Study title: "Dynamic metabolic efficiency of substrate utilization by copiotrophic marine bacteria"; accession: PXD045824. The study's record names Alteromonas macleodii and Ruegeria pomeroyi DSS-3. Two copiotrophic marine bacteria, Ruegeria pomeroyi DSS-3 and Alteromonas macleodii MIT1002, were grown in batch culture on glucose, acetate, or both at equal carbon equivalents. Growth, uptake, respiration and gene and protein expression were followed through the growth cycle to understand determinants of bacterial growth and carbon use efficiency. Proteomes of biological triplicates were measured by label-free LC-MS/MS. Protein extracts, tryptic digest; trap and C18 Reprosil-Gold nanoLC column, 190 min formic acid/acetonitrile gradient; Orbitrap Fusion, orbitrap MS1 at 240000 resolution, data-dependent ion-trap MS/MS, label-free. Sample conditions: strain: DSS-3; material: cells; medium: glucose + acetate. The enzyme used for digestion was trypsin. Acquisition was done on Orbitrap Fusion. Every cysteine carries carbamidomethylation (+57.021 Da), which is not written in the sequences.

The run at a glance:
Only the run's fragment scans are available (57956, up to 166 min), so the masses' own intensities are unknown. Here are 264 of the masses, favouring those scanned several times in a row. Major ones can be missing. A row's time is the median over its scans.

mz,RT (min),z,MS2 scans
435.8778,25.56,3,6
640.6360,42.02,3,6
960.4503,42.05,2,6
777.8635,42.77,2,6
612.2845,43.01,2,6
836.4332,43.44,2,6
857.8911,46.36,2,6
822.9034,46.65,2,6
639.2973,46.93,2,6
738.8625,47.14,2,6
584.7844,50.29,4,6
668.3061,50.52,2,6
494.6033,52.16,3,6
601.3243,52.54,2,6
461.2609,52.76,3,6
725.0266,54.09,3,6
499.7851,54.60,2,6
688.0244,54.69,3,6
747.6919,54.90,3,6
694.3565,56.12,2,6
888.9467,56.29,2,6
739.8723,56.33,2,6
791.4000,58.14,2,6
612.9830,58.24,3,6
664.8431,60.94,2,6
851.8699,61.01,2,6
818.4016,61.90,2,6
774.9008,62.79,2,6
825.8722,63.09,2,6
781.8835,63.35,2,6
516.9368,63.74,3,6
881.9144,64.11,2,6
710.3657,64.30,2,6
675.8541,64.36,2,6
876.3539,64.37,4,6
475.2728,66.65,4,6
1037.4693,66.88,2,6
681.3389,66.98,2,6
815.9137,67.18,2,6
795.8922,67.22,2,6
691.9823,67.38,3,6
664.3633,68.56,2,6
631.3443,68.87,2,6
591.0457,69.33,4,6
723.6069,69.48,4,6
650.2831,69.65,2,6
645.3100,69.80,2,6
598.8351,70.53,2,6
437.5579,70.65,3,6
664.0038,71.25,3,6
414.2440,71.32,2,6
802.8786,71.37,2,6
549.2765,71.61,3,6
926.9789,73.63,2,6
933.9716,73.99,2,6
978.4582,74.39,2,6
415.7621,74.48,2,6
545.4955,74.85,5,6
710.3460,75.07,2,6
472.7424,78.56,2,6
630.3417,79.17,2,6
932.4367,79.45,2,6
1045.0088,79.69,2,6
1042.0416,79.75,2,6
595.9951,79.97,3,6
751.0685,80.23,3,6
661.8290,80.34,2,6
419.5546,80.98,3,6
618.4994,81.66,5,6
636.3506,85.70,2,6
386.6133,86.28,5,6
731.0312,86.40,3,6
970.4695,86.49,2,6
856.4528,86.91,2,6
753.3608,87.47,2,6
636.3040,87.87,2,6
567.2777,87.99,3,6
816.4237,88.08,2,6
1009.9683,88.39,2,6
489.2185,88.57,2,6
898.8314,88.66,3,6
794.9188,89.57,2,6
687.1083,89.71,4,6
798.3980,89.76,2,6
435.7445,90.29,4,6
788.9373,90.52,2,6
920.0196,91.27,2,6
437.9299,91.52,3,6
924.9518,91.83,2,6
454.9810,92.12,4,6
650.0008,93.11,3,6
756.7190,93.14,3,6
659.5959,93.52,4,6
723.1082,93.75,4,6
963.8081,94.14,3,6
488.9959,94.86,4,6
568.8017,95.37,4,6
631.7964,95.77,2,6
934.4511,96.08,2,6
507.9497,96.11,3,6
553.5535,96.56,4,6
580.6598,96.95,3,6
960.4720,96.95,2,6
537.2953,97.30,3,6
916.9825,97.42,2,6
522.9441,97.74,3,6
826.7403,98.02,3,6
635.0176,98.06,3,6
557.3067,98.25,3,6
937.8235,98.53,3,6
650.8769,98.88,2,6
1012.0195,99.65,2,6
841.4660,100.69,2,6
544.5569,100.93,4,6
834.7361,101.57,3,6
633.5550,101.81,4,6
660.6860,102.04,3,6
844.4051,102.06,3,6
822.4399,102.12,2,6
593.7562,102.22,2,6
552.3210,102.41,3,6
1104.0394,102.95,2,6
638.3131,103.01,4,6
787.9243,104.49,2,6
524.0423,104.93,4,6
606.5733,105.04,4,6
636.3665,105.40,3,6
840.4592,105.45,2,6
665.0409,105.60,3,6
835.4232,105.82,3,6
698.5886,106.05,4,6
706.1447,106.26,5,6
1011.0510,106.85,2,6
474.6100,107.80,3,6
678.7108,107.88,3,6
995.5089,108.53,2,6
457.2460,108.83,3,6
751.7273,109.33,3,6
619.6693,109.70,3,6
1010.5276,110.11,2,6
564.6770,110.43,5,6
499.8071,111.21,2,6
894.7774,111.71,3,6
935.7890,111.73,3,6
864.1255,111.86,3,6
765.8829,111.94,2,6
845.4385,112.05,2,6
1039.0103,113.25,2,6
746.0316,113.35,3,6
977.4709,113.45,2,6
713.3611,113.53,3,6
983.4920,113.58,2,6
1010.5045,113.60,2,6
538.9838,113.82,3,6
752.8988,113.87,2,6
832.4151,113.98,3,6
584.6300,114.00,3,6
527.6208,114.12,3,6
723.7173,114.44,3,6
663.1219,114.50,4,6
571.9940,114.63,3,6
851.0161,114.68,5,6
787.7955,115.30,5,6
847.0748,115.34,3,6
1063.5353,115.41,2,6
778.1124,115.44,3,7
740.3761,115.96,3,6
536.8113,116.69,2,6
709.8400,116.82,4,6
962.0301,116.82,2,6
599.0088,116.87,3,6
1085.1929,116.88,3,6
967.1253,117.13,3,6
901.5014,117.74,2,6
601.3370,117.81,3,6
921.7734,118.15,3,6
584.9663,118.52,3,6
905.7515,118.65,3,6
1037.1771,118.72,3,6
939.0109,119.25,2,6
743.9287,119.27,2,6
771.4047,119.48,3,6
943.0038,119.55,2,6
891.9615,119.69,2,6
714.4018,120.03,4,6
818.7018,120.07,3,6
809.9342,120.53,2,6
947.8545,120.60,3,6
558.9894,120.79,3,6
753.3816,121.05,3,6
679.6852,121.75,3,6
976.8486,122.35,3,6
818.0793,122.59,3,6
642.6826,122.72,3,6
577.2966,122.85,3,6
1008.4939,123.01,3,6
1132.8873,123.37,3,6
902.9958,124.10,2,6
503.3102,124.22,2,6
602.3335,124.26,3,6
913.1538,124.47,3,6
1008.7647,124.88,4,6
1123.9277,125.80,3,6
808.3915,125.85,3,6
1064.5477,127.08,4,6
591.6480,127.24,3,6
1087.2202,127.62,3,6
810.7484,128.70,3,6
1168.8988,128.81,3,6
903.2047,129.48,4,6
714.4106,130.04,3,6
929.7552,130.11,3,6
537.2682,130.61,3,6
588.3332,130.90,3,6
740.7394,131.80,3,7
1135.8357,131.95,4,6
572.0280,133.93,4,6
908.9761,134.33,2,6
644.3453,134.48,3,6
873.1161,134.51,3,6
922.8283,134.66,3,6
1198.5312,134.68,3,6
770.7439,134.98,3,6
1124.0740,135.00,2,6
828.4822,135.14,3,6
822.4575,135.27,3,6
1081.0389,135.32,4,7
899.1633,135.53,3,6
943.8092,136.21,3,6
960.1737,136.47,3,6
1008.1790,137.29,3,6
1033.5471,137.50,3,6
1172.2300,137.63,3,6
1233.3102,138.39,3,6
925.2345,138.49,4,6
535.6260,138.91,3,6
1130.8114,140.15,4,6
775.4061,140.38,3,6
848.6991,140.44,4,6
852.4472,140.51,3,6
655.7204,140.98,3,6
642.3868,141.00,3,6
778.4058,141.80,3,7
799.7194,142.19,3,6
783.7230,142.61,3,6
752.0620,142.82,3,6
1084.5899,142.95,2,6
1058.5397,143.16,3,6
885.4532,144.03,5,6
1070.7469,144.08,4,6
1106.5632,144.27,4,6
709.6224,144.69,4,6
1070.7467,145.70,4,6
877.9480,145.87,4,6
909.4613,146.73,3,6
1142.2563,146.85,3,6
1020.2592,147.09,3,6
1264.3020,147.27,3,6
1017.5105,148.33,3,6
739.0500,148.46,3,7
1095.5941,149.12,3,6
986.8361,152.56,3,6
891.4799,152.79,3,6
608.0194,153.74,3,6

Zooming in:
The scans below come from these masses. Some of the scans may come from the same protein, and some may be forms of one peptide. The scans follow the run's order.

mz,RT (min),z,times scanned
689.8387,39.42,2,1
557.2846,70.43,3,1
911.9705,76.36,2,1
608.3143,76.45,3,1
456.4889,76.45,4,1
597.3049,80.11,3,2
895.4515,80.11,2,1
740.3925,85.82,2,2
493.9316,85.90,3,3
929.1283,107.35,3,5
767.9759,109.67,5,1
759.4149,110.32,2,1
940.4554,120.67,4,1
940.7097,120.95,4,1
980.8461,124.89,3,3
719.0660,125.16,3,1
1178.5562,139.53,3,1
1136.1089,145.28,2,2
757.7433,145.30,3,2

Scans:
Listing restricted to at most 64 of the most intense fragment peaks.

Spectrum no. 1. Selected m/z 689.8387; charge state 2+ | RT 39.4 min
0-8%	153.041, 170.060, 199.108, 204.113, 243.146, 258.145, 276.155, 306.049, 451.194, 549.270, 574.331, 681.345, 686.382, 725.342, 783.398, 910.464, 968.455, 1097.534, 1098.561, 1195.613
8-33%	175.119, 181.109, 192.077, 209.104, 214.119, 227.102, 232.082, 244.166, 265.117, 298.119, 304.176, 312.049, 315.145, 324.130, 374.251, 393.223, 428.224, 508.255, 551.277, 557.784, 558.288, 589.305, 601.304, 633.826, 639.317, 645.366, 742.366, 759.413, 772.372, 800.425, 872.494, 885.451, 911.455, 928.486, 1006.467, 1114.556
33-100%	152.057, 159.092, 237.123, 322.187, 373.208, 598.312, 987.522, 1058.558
Annotation: 237.123 a2; 159.092 immonium W; 373.208 y3; 1114.556 y9; 558.288 y5; 557.784 y9^2; 800.425 y7; 928.486 y8; 265.117 b2; 911.455 y8-17; 1006.467 b8; 639.317 y10^2; 428.224 int. QNKG; 686.382 y6; 910.464 y8-18; 549.270 y9-17^2; 783.398 y7-17; 1097.534 y9-17; 258.145 y2-18; 451.194 b3; 276.155 y2
ID: TYWQNKGQPEK (very high)
Apparently also in the isolation window: LAHADLNAAEAKR, charge 2, m/z 690.37; its peaks: 175.119 y1; 322.187 b3; 374.251 y3; 393.223 b4; 574.331 y5; 645.366 y6; 759.413 y7; 872.494 y8; 987.522 y9; 1058.558 y10; 1195.613 y11

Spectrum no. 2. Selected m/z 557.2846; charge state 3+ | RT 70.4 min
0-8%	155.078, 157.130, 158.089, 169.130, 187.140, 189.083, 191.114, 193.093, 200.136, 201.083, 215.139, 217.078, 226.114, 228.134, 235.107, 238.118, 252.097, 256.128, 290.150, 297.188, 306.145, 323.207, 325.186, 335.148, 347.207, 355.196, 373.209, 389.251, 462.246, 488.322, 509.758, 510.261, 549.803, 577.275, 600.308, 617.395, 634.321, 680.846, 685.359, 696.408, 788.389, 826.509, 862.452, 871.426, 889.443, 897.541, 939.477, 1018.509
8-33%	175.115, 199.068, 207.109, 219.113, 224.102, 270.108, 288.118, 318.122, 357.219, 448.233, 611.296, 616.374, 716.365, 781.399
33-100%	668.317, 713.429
Annotation: 668.317 y5; 611.296 y4; 448.233 y3; 781.399 y6; 318.122 y2-17; 335.148 y2; 634.321 b6; 871.426 b9-18; 889.443 b9; 1018.509 y9-18; 238.118 int. PGT-18; 200.136 b2; 256.128 int. PGT; 510.261 y9-18^2 M+1; 788.389 b8; 347.207 b3; 509.758 y9-18^2; 939.477 y8; 306.145 int. FAS
ID: AKFASEPGTIGYICR (very high)
Apparently also in the isolation window: ESALPGAVLTR, charge 2, m/z 557.32; its peaks: 288.118 b3; 389.251 y3; 488.322 y4; 616.374 y6; 713.429 y7; 826.509 y8

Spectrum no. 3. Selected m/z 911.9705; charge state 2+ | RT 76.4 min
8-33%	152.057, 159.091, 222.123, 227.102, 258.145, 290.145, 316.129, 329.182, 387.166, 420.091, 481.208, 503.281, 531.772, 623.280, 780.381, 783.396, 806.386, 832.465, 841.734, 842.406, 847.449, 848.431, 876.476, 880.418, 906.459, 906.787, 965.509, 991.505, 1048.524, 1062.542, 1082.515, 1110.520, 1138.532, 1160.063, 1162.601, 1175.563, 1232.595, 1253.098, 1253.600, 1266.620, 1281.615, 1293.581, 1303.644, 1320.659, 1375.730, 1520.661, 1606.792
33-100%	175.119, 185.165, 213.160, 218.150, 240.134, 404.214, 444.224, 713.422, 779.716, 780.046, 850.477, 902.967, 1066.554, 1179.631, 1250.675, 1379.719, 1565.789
Annotation: 713.422 y7; 185.165 int. LV-28; 240.134 b2-18; 1066.554 y10; 404.214 y4; 218.150 y2; 444.224 b3; 850.477 y8; 213.160 int. LV; 1250.675 y12; 1179.631 y11; 1565.789 y14; 1379.719 y13; 902.967 precursor-18^2; 965.509 y9; 503.281 y5; 258.145 b2; 783.396 y14^2; 387.166 int. WEA; 329.182 y3-18; 1110.520 b9; 316.129 int. WE; 847.449 y15^2; 159.091 immonium W; 832.465 y8-18; 1320.659 b11; 1162.601 y11-17
ID: EKWEALTDHPLVGEAK (very high)

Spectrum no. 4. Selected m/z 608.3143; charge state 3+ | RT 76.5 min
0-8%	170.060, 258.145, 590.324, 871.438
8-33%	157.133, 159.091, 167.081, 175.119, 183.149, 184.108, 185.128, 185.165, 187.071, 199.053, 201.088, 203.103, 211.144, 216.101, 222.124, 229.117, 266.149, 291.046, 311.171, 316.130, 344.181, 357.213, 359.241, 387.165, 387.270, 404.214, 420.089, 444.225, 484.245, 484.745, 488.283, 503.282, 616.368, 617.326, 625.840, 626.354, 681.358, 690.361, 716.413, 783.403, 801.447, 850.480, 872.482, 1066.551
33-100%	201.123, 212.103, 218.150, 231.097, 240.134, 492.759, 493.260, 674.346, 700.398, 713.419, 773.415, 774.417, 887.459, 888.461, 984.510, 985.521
The same neutral mass as scan 3, at another charge and at about the same time. Shared peaks include that scan's b3, y2, y4, y5, y7, y8, y10 and y14^2.
Annotation: 201.123 y2-17; 240.134 b2-18; 713.419 y7; 218.150 y2; 159.091 immonium W; 404.214 y4; 503.282 y5; 387.165 int. WEA; 617.326 y12-17^2; 1066.551 y10; 783.403 y14^2; 625.840 y12^2; 444.225 b3; 357.213 y7^2; 690.361 y13^2; 681.358 y13-18^2; 850.480 y8; 616.368 y6; 590.324 y11^2; 258.145 b2
ID: EKWEALTDHPLVGEAK (very high)
Apparently also in the isolation window: DIPNVGEEALR, charge 2, m/z 606.81; its peaks: 175.119 y1; 229.117 b2; 359.241 y3; 488.283 y4; 674.346 y6; 773.415 y7; 887.459 y8; 984.510 y9

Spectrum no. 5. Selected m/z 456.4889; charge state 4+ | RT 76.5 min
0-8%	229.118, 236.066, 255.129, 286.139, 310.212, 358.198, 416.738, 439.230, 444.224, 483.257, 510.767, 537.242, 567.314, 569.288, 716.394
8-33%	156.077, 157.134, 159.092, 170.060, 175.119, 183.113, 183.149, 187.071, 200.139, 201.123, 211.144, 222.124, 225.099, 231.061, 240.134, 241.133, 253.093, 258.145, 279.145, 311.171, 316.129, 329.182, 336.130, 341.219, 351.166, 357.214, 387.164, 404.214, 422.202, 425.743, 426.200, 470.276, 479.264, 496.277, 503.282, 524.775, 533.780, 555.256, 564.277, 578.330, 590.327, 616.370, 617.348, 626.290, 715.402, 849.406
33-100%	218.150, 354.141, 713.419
The same neutral mass as scan 3, at another charge and at about the same time. Recurring here: scan 3's b2, b3, y2, y4, y5 and y7.
Annotation: 713.419 y7; 218.150 y2; 354.141 int. TDH; 404.214 y4; 626.290 b5-18; 533.780 y10^2; 503.282 y5; 240.134 b2-18; 253.093 int. DH; 555.256 b4-18; 425.743 y8^2; 336.130 int. TDH-18; 159.092 immonium W; 183.149 int. PL-28; 201.123 y2-17; 211.144 int. PL; 329.182 y3-18; 496.277 int. PLVGE; 616.370 y6; 524.775 y10-18^2; 590.327 y11^2; 225.099 int. DH-28; 316.129 int. WE; 200.139 y2-18; 387.164 int. WEA; 357.214 y7^2; 258.145 b2; 187.071 int. GE; 416.738 y8-18^2; 483.257 y9^2; 286.139 int. VGE; 444.224 b3; 567.314 int. PLVGEA; 310.212 int. PLV
ID: EKWEALTDHPLVGEAK (very high)

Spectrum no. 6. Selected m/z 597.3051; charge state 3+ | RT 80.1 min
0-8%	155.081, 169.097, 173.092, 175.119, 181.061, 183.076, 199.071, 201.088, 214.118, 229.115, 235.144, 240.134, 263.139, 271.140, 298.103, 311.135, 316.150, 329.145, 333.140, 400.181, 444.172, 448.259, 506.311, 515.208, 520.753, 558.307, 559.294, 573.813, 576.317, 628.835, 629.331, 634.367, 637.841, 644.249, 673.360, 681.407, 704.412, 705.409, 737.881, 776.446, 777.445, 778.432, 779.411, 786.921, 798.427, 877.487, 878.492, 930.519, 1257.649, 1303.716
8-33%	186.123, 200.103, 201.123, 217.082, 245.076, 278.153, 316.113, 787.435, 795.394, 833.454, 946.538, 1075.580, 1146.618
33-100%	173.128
Annotation: 173.128 a2; 245.076 int. DE; 201.123 b2; 1146.618 y10; 200.103 int. AQ; 316.113 int. DEA; 217.082 int. DE-28; 833.454 y7; 1075.580 y9; 946.538 y8; 795.394 y14^2; 278.153 y2; 704.412 y6; 673.360 y12^2; 629.331 y11-17^2; 448.259 y4; 316.150 b3; 576.317 y5; 183.076 int. EA-18; 311.135 int. EAQ-18; 444.172 int. DEAQ; 573.813 y10^2; 329.145 int. EAQ; 628.835 y11-18^2; 559.294 y5-17; 201.088 int. EA; 737.881 y13^2; 173.092 int. EA-28; 298.103 int. DEA-18; 400.181 int. EAQA; 1257.649 y11-17; 637.841 y11^2
ID: SLDEAQAEIEKQGLMK (very high)
Apparently also in the isolation window: NVGGRPAGSITAAQFLAR, charge 3, m/z 595.99; its peaks: 175.119 y1; 214.118 b2; 271.140 b3; 506.311 y4; 634.367 y5; 705.409 y6; 776.446 y7; 877.487 y8

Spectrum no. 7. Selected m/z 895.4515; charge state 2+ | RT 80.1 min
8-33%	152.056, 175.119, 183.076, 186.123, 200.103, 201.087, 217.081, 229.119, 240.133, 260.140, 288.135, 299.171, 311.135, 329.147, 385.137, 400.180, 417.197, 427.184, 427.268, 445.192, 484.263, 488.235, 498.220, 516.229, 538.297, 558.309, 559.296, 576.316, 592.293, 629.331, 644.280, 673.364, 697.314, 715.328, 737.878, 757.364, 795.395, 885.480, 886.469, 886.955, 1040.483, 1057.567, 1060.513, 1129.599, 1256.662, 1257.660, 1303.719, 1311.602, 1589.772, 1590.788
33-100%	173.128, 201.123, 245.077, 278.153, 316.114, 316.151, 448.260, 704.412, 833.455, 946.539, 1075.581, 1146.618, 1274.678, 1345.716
Same neutral mass as scan 6, at another charge and at about the same time. Recurring here: that scan's y6, y7, y8, y9, y10, y12^2, y13^2 and y14^2.
Annotation: 1146.618 y10; 173.128 a2; 245.077 int. DE; 316.151 b3; 1075.581 y9; 201.123 b2; 316.114 int. DEA; 1274.678 y11; 946.539 y8; 833.455 y7; 278.153 y2; 704.412 y6; 448.260 y4; 1345.716 y12; 445.192 b4; 1257.660 y11-17; 576.316 y5; 498.220 b5-18; 516.229 b5; 200.103 int. AQ; 795.395 y14^2; 673.364 y12^2; 559.296 y5-17; 311.135 int. EAQ-18; 329.147 int. EAQ; 217.081 int. DE-28; 417.197 a4; 737.878 y13^2; 427.184 b4-18; 629.331 y11-17^2; 1590.788 y14 M+1; 201.087 int. EA; 1589.772 y14; 1057.567 y9-18; 715.328 b7; 1256.662 y11-18; 183.076 int. EA-18; 400.180 int. EAQA; 229.119 int. LD; 697.314 b7-18; 488.235 a5; 299.171 int. QGL; 1129.599 y10-17; 538.297 y9^2; 427.268 int. KQGL
ID: SLDEAQAEIEKQGLMK (very high)

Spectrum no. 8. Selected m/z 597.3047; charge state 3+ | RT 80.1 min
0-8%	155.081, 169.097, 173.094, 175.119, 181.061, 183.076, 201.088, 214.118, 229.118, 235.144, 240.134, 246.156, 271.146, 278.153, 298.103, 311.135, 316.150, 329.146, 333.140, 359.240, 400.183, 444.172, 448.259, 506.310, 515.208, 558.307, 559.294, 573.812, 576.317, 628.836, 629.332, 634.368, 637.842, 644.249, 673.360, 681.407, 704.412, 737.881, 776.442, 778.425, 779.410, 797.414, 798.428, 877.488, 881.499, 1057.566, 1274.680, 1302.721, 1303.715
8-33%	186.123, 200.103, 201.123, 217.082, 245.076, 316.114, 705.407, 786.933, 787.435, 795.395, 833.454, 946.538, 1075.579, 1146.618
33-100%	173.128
The same precursor as scan 6 and at about the same time. Shared peaks include that scan's y8, y9, y10, y10^2, y11^2, y12^2, y13^2 and y14^2.
Annotation: 173.128 a2; 245.076 int. DE; 201.123 b2; 1146.618 y10; 200.103 int. AQ; 833.454 y7; 217.082 int. DE-28; 795.395 y14^2; 1075.579 y9; 946.538 y8; 316.114 int. DEA; 278.153 y2; 704.412 y6; 673.360 y12^2; 629.332 y11-17^2; 448.259 y4; 316.150 b3; 576.317 y5; 183.076 int. EA-18; 573.812 y10^2; 311.135 int. EAQ-18; 559.294 y5-17; 329.146 int. EAQ; 444.172 int. DEAQ; 628.836 y11-18^2; 201.088 int. EA; 737.881 y13^2; 637.842 y11^2; 298.103 int. DEA-18; 1057.566 y9-18; 400.183 int. EAQA; 1274.680 y11; 229.118 int. LD
ID: SLDEAQAEIEKQGLMK (very high)
Apparently also in the isolation window: NVGGRPAGSITAAQFLAR, charge 3, m/z 595.99; its peaks: 175.119 y1; 214.118 b2; 246.156 y2; 359.240 y3; 506.310 y4; 634.368 y5; 705.407 y6; 776.442 y7; 877.488 y8; 1302.721 y13

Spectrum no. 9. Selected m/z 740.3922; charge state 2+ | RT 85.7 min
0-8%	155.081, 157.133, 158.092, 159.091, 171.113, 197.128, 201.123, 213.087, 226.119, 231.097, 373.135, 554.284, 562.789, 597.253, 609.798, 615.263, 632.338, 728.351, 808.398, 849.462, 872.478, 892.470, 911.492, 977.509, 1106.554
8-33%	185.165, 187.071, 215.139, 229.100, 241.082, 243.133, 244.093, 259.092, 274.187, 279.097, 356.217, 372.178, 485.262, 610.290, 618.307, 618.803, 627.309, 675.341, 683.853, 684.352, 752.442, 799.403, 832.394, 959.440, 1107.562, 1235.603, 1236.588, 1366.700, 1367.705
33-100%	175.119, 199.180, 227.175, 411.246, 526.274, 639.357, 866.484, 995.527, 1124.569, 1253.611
Annotation: 199.180 a2; 411.246 y3; 1253.611 y10; 639.357 y5; 227.175 b2; 175.119 y1; 1124.569 y9; 526.274 y4; 866.484 y7; 995.527 y8; 752.442 y6; 243.133 int. LE; 1235.603 y10-18; 215.139 int. LE-28; 241.082 int. EE-18; 259.092 int. EE; 274.187 y2; 627.309 y10^2; 356.217 b3; 1236.588 y10-17; 244.093 int. EN; 684.352 y11^2 M+1; 683.853 y11^2; 618.803 y10-18^2 M+1; 1367.705 y11 M+1; 1366.700 y11; 618.307 y10-18^2; 675.341 y11-17^2; 372.178 int. LEE; 485.262 b4; 1106.554 y9-18; 977.509 y8-18; 231.097 int. EE-28; 158.092 y1-17; 373.135 int. EEN; 562.789 y9^2; 849.462 y7-17; 728.351 b6
ID: ILEEENILDHVR (low) / ILEEENIIDHVR (low)
These differ only by I and L, which have the same mass.

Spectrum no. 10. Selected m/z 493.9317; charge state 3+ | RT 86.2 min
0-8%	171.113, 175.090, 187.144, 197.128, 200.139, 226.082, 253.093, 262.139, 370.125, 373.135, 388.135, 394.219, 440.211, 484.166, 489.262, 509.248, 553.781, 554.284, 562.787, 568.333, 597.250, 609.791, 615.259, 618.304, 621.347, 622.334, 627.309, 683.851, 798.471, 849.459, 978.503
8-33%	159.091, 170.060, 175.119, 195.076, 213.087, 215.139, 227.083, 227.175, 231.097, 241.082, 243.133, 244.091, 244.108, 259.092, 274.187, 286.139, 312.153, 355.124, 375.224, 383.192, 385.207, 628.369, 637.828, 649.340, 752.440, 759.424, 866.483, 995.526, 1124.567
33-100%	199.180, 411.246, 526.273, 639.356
Annotation: 199.180 a2; 639.356 y5; 411.246 y3; 526.273 y4; 241.082 int. EE-18; 175.119 y1; 866.483 y7; 227.175 b2; 215.139 int. LE-28; 752.440 y6; 231.097 int. EE-28; 995.526 y8; 243.133 int. LE; 259.092 int. EE; 1124.567 y9; 274.187 y2; 355.124 int. EEN-18; 244.091 int. EN; 618.304 y10-18^2; 226.082 int. EN-18; 370.125 int. EEE-18; 627.309 y10^2; 373.135 int. EEN; 253.093 int. DH; 849.459 y7-17; 562.787 y9^2; 622.334 y5-17; 554.284 y9-18^2 M+1; 553.781 y9-18^2; 509.248 y4-17; 388.135 int. EEE; 978.503 y8-17; 394.219 y3-17; 683.851 y11^2; 489.262 y8-18^2; 621.347 y5-18
ID: ILEEENILDHVR (low) / ILEEENIIDHVR (low)
These differ only by I and L, which have the same mass.

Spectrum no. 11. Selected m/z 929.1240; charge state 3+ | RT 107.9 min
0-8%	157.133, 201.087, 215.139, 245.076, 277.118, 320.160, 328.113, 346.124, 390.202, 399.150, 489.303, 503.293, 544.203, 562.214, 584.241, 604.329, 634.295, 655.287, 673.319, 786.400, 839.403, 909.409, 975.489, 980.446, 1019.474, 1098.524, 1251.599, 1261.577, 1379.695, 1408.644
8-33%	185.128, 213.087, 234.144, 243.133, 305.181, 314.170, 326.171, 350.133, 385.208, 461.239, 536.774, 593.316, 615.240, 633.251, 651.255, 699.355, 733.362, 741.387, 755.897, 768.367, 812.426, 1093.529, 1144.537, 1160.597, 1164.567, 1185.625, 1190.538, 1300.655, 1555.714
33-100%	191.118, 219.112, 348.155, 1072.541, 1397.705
Annotation: 314.170 b3; 185.128 b2; 1144.537 y22^2; 1555.714 y15; 1190.538 y12; 503.293 y4; 1261.577 y13; 157.133 a2; 1408.644 y14; 1019.474 y9
ID: LAELAPGDLNHVFFAGGGSEANDTNIR (high)

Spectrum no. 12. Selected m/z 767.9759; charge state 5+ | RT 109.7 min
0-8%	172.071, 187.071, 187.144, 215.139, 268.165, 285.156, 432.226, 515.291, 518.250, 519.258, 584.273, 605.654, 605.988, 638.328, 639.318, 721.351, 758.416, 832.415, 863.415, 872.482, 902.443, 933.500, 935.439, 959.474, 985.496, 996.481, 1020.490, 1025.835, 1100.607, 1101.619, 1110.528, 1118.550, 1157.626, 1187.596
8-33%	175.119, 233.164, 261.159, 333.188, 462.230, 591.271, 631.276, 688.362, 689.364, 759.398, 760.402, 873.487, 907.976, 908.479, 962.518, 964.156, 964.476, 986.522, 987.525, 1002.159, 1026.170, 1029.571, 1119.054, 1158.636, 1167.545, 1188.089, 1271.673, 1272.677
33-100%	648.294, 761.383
Annotation: 648.294 y6; 761.383 y7; 175.119 y1; 462.230 y4; 333.188 y3; 1188.089 b22^2 M+1; 1002.159 b28^3; 591.271 y5; 1026.170 b29^3 M+1; 631.276 y6-17; 1167.545 b11; 1119.054 b21^2; 964.156 b27^3; 638.328 b6; 1020.490 b10-18; 1187.596 b22^2; 1025.835 b29^3; 187.071 int. DA; 187.144 int. TI-28; 268.165 b3-18; 215.139 int. TI; 832.415 y8; 902.443 b25^3; 584.273 b11^2; 1110.528 b21-17^2
ID: ATITNHMPTAELQALDAAHHLHPFSANNALGEEGTR (high)

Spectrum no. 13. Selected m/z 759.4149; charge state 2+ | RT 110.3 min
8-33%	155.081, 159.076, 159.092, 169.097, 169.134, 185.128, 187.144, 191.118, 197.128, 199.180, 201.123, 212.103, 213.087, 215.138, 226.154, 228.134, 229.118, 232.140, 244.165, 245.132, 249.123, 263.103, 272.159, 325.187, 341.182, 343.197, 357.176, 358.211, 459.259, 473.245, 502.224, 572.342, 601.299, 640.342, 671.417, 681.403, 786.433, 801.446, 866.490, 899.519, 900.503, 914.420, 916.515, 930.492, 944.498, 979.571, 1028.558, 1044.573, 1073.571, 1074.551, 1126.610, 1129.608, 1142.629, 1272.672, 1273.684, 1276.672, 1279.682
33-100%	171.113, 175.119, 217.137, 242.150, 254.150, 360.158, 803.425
Annotation: 242.150 b3; 171.113 b2; 244.165 y2; 1129.608 y10; 786.433 y7; 1028.558 y9; 1142.629 b11-18; 899.519 y8; 358.211 y3; 459.259 y4; 572.342 y5; 1276.672 y11; 601.299 b6-18; 671.417 y6; 341.182 y3-17; 226.154 y2-18
ID: GIAFTEIDVLTNPK (very high)

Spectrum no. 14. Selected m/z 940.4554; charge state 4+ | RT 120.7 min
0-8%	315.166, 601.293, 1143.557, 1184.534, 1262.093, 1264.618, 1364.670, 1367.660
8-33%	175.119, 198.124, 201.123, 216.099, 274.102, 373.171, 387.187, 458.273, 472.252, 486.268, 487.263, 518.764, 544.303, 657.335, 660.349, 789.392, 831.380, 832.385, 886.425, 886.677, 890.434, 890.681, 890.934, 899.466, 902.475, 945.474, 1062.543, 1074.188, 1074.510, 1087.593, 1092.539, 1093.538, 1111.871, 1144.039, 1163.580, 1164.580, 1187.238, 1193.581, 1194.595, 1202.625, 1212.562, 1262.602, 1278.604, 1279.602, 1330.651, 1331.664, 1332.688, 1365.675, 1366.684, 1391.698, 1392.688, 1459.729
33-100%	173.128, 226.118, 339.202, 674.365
Annotation: 674.365 y6; 173.128 a2; 339.202 int. PQI; 1212.562 y22^2; 486.268 int. PQIF; 890.934 y32^4 M+2; 902.475 y8; 201.123 b2; 175.119 y1; 789.392 y7; 1087.593 y10; 890.681 y32^4 M+1; 1111.871 y30^3; 1262.602 y23^2 M+1; 1202.625 y11; 890.434 y32^4; 657.335 y6-17; 544.303 y10^2; 1459.729 y13; 1074.188 y29^3; 1262.093 y23^2
ID: TVPQIFIDGQHVGGCDDLYALEQDGKLDPMLASR (high)

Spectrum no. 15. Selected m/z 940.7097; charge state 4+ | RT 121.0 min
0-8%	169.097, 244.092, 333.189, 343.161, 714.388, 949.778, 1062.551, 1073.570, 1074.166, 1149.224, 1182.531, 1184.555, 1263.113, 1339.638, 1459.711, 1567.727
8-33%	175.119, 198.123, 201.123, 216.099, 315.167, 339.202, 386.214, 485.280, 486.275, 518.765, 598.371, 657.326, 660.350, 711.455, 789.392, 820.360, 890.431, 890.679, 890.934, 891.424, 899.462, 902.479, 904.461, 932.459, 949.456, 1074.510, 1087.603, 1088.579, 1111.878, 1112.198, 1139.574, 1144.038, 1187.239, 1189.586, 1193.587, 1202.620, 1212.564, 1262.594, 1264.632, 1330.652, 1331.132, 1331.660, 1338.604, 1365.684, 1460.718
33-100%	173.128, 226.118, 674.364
Annotation: 674.364 y6; 173.128 a2; 339.202 int. PQI; 1074.510 y29^3 M+1; 890.934 y32^4 M+2; 902.479 y8; 486.275 int. PQIF; 890.679 y32^4 M+1; 1212.564 y22^2; 201.123 b2; 175.119 y1; 789.392 y7; 1087.603 y10; 1111.878 y30^3; 1202.620 y11; 657.326 y12-17^2; 1460.718 y13 M+1; 890.431 y32^4; 1074.166 y29^3; 1459.711 y13; 333.189 y3
ID: TVPQIFIDGQHVGGCDDLYALEQDGKLDPMLASR with an M+1 precursor (low) / TVPQIFIDGQHVGGCDDLYALEQ(deam)DGKLDPMLASR (very low)
The 1 Da shift has two readings: isotope or deamidation.

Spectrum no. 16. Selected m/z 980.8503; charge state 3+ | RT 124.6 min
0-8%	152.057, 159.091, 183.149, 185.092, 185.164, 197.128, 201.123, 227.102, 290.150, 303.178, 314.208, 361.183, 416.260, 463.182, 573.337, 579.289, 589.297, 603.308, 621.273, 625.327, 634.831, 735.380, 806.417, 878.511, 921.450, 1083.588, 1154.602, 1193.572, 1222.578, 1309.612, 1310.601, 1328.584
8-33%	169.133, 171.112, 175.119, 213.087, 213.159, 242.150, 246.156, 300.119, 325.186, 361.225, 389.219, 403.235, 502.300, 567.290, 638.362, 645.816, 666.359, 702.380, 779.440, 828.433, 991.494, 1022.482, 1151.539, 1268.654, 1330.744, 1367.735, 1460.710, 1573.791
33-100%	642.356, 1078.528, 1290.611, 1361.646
Annotation: 1290.611 y10; 642.356 y5; 1361.646 y11; 1078.528 y8; 242.150 b3; 1460.710 y12; 828.433 y6; 702.380 b7; 175.119 y1; 1268.654 b14; 389.219 b4; 502.300 b5; 1367.735 b15; 213.087 int. PD; 171.112 b2; 403.235 int. AAFI; 300.119 int. PDS; 325.186 int. PVQ; 1573.791 y13; 645.816 y10^2; 213.159 int. VI; 361.225 a4; 991.494 y7; 169.133 int. PV-28; 290.150 int. AAF; 625.327 y5-17; 416.260 y3; 185.164 int. VI-28; 303.178 y2; 197.128 int. PV; 573.337 b6; 1193.572 y9; 1154.602 b12; 463.182 int. PDSY; 227.102 int. EP; 159.091 immonium W; 1083.588 b11; 185.092 int. PD-28
ID: VAAFIAEPVQGAGGVIVAPDSYWPEIQR (very high)

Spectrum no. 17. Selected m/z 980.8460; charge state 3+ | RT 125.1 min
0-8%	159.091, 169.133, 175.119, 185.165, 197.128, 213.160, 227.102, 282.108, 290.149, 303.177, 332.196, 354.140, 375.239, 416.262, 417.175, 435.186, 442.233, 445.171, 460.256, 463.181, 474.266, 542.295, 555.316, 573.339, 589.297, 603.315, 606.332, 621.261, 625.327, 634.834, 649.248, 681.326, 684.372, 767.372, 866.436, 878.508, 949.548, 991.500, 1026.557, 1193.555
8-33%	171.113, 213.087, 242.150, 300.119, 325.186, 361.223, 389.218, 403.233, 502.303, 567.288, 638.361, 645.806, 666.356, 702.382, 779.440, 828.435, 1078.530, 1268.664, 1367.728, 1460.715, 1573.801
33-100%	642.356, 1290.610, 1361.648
The same precursor as scan 16. Shared peaks include that scan's y7, y8, y9, y10, y10^2, y11, y12 and y13.
Annotation: 1290.610 y10; 642.356 y5; 1361.648 y11; 1078.530 y8; 1460.715 y12; 828.435 y6; 242.150 b3; 702.382 b7; 1268.664 b14; 389.218 b4; 403.233 int. AAFI; 325.186 int. PVQ; 502.303 b5; 1573.801 y13; 645.806 y10^2; 1367.728 b15; 171.113 b2; 300.119 int. PDS; 213.087 int. PD; 361.223 a4; 175.119 y1; 991.500 y7; 1193.555 y9; 290.149 int. AAF; 213.160 int. VI; 573.339 b6; 416.262 y3; 625.327 y5-17; 282.108 int. PDS-18; 303.177 y2; 185.165 int. VI-28; 684.372 b7-18; 681.326 y11^2; 169.133 int. PV-28; 197.128 int. PV; 332.196 int. AFI; 1026.557 b10; 463.181 int. PDSY; 159.091 immonium W; 227.102 int. EP
ID: VAAFIAEPVQGAGGVIVAPDSYWPEIQR (very high)

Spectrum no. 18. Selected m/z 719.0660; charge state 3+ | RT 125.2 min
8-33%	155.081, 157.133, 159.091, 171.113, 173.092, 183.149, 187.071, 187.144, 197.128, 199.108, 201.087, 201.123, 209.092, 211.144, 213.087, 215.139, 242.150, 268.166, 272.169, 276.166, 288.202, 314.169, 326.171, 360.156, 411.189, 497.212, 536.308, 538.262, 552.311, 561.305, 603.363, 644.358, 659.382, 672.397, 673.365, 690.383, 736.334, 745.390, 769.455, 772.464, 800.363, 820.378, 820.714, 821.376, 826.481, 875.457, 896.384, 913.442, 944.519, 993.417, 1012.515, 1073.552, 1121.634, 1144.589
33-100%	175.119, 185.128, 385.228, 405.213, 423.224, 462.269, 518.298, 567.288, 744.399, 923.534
Annotation: none made
ID: none found
Several fragments fit a peptide of similar m/z: KPEMDAQLVAESIAQQLER, charge 3, m/z 719.37; its peaks: 175.119 y1; 673.365 y5; 744.399 y6; 800.363 b7; 913.442 b8; 944.519 y8; 1012.515 b9; 1073.552 y9; 1144.589 y10

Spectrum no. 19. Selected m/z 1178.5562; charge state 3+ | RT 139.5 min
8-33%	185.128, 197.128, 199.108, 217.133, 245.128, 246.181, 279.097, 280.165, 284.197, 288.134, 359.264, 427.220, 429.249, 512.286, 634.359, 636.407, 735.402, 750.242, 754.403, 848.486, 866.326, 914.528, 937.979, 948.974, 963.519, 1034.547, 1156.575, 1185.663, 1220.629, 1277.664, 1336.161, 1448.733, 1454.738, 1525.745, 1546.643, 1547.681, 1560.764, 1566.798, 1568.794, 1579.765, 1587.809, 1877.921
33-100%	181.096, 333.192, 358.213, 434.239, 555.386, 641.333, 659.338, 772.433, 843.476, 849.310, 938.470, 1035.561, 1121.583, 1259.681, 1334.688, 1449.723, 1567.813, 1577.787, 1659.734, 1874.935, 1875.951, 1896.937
Annotation: none made
ID: unidentified

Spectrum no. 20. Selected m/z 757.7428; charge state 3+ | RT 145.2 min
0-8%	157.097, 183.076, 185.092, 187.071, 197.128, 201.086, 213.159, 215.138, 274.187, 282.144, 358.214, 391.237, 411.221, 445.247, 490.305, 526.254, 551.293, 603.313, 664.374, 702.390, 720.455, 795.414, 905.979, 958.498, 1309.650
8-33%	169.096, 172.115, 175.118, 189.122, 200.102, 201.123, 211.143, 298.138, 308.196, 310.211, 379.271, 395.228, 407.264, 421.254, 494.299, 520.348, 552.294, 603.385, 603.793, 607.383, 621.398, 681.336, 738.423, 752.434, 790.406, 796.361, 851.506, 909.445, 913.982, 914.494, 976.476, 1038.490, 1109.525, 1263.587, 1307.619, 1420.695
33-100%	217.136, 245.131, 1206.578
Annotation: 1206.578 y10; 217.136 a2; 245.131 b2; 407.264 int. PPLV; 681.336 y5; 298.138 int. PAE; 796.361 y6; 909.445 y7; 1109.525 y9; 1038.490 y8; 175.118 y1; 851.506 b8; 308.196 int. PPL; 169.096 int. PA; 520.348 int. PPLVI; 752.434 b7; 1307.619 y11; 603.793 y10^2; 552.294 y4; 621.398 int. PPLVIT; 1420.695 y12; 201.123 int. IS; 211.143 int. PL; 913.982 y16^2; 421.254 y3; 310.211 int. PLV; 395.228 int. ISPP; 358.214 b3; 157.097 int. SP-28; 274.187 y2; 185.092 int. SP; 445.247 b4; 183.076 int. AE-18; 215.138 int. IT; 213.159 int. LV; 201.086 int. AE; 197.128 int. IT-18; 411.221 int. PAEI; 282.144 int. SPP
ID: MIISPPLVITPAEIDEMFVR (very high)
Apparently also in the isolation window: AQAEEMLKDEILKNLDTLGEGQDVMLK, charge 4, m/z 758.64; its peaks: 200.102 b2; 391.237 y3; 490.305 y4; 790.406 y7; 976.476 y9

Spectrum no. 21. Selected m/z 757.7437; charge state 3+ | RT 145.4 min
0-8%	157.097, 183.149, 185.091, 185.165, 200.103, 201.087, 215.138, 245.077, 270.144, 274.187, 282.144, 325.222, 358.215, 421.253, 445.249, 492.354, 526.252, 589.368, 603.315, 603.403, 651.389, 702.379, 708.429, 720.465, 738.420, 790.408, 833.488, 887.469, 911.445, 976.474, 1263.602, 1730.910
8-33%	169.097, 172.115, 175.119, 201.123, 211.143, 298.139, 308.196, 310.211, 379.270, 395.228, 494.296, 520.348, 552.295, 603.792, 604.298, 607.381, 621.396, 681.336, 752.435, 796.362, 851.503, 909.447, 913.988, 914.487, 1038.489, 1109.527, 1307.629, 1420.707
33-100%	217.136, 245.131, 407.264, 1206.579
The same precursor as scan 20 and at about the same time. Shared peaks include scan 20's y7, y8, y9, y10, y10^2, y11, y12 and y16^2.
Annotation: 1206.579 y10; 217.136 a2; 245.131 b2; 407.264 int. PPLV; 681.336 y5; 796.362 y6; 851.503 b8; 308.196 int. PPL; 298.139 int. PAE; 1038.489 y8; 909.447 y7; 169.097 int. PA; 1307.629 y11; 1109.527 y9; 752.435 b7; 175.119 y1; 520.348 int. PPLVI; 552.295 y4; 604.298 y10^2 M+1; 621.396 int. PPLVIT; 603.792 y10^2; 914.487 y16^2 M+1; 1420.707 y12; 211.143 int. PL; 395.228 int. ISPP; 913.988 y16^2; 201.123 int. IS; 310.211 int. PLV; 421.253 y3; 445.249 b4; 270.144 int. TPA; 183.149 int. PL-28; 358.215 b3; 274.187 y2; 215.138 int. IT; 185.091 int. SP; 833.488 b8-18; 282.144 int. SPP; 201.087 int. AE; 245.077 int. DE; 157.097 int. SP-28; 526.252 int. PAEID
ID: MIISPPLVITPAEIDEMFVR (very high)

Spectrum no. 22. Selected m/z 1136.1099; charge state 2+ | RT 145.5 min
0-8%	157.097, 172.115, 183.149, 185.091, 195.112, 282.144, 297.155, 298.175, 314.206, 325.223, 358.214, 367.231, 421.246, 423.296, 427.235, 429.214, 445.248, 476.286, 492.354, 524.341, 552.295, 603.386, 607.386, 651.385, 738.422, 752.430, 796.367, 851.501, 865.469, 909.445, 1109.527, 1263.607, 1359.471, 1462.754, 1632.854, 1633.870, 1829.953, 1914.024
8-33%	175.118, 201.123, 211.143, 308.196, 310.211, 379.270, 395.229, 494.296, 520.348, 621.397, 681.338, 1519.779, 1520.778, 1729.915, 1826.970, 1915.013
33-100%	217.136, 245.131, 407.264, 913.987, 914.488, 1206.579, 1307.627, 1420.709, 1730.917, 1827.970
Same neutral mass as scan 20, at another charge and at about the same time. Recurring here: that scan's y5, y6, y7, y9, y10, y11, y12 and y16^2.
Annotation: 914.488 y16^2 M+1; 913.987 y16^2; 1206.579 y10; 1420.709 y12; 1307.627 y11; 1827.970 y16 M+1; 407.264 int. PPLV; 217.136 a2; 1730.917 y15 M+1; 245.131 b2; 1826.970 y16; 1729.915 y15; 308.196 int. PPL; 681.338 y5; 1520.778 y13 M+1; 1519.779 y13; 520.348 int. PPLVI; 621.397 int. PPLVIT; 211.143 int. PL; 201.123 int. IS; 395.229 int. ISPP; 310.211 int. PLV; 175.118 y1; 358.214 b3; 552.295 y4; 1633.870 y14 M+1; 445.248 b4; 909.445 y7; 1632.854 y14; 157.097 int. SP-28; 183.149 int. PL-28; 282.144 int. SPP; 185.091 int. SP; 851.501 b8; 427.235 b4-18; 298.175 int. ISP; 195.112 int. PP; 524.341 int. PLVIT; 314.206 int. IIS; 423.296 int. PLVI; 752.430 b7; 796.367 y6; 1109.527 y9; 865.469 y15^2
ID: MIISPPLVITPAEIDEMFVR (very high)

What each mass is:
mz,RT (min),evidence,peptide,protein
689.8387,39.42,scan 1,TYWQNKGQPEK,"Aminotransferase, class III (Q5LMU1)"
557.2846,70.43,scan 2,AKFASEPGTIGYICR,"Aminotransferase, class III (Q5LMU1)"
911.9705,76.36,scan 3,EKWEALTDHPLVGEAK,"Aminotransferase, class III (Q5LMU1)"
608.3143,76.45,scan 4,EKWEALTDHPLVGEAK,"Aminotransferase, class III (Q5LMU1)"
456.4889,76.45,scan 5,EKWEALTDHPLVGEAK,"Aminotransferase, class III (Q5LMU1)"
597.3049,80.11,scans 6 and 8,SLDEAQAEIEKQGLMK,"Aminotransferase, class III (Q5LMU1)"
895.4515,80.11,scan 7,SLDEAQAEIEKQGLMK,"Aminotransferase, class III (Q5LMU1)"
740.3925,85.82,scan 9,ILEEENILDHVR (I or L uncertain),"Aminotransferase, class III (Q5LMU1)"
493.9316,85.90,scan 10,ILEEENILDHVR (I or L uncertain),"Aminotransferase, class III (Q5LMU1)"
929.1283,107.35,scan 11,LAELAPGDLNHVFFAGGGSEANDTNIR,"Aminotransferase, class III (Q5LMU1)"
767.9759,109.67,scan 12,ATITNHMPTAELQALDAAHHLHPFSANNALGEEGTR,"Aminotransferase, class III (Q5LMU1)"
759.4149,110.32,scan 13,GIAFTEIDVLTNPK,Glutaredoxin (Q5LWM3)
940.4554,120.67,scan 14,TVPQIFIDGQHVGGCDDLYALEQDGKLDPMLASR,Glutaredoxin (Q5LWM3)
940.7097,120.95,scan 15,TVPQIFIDGQHVGGCDDLYALEQDGKLDPMLASR with an M+1 precursor (uncertain),Glutaredoxin (Q5LWM3)
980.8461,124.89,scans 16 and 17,VAAFIAEPVQGAGGVIVAPDSYWPEIQR,"Aminotransferase, class III (Q5LMU1)"
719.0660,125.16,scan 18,unassigned,-
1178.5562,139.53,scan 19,unassigned,-
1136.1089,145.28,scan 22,MIISPPLVITPAEIDEMFVR,"Aminotransferase, class III (Q5LMU1)"
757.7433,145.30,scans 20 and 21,MIISPPLVITPAEIDEMFVR,"Aminotransferase, class III (Q5LMU1)"

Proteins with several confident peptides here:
- Scans 1, 2, 3, 4, 5, 6, 7, 8, 9, 10, 11, 12, 16, 17, 20, 21 and 22: 9 peptides of Aminotransferase, class III (SPO3471, Q5LMU1). These scans cover residues 2-37, 106-132, 136-146, 222-249, 339-350, 359-374, 392-406, 423-442 and 446-461 of its 464 residues.
- Scans 13, 14 and 15: 2 peptides of Glutaredoxin (SPO0070, Q5LWM3). These scans cover residues 26-39 and 53-86 of its 86 residues.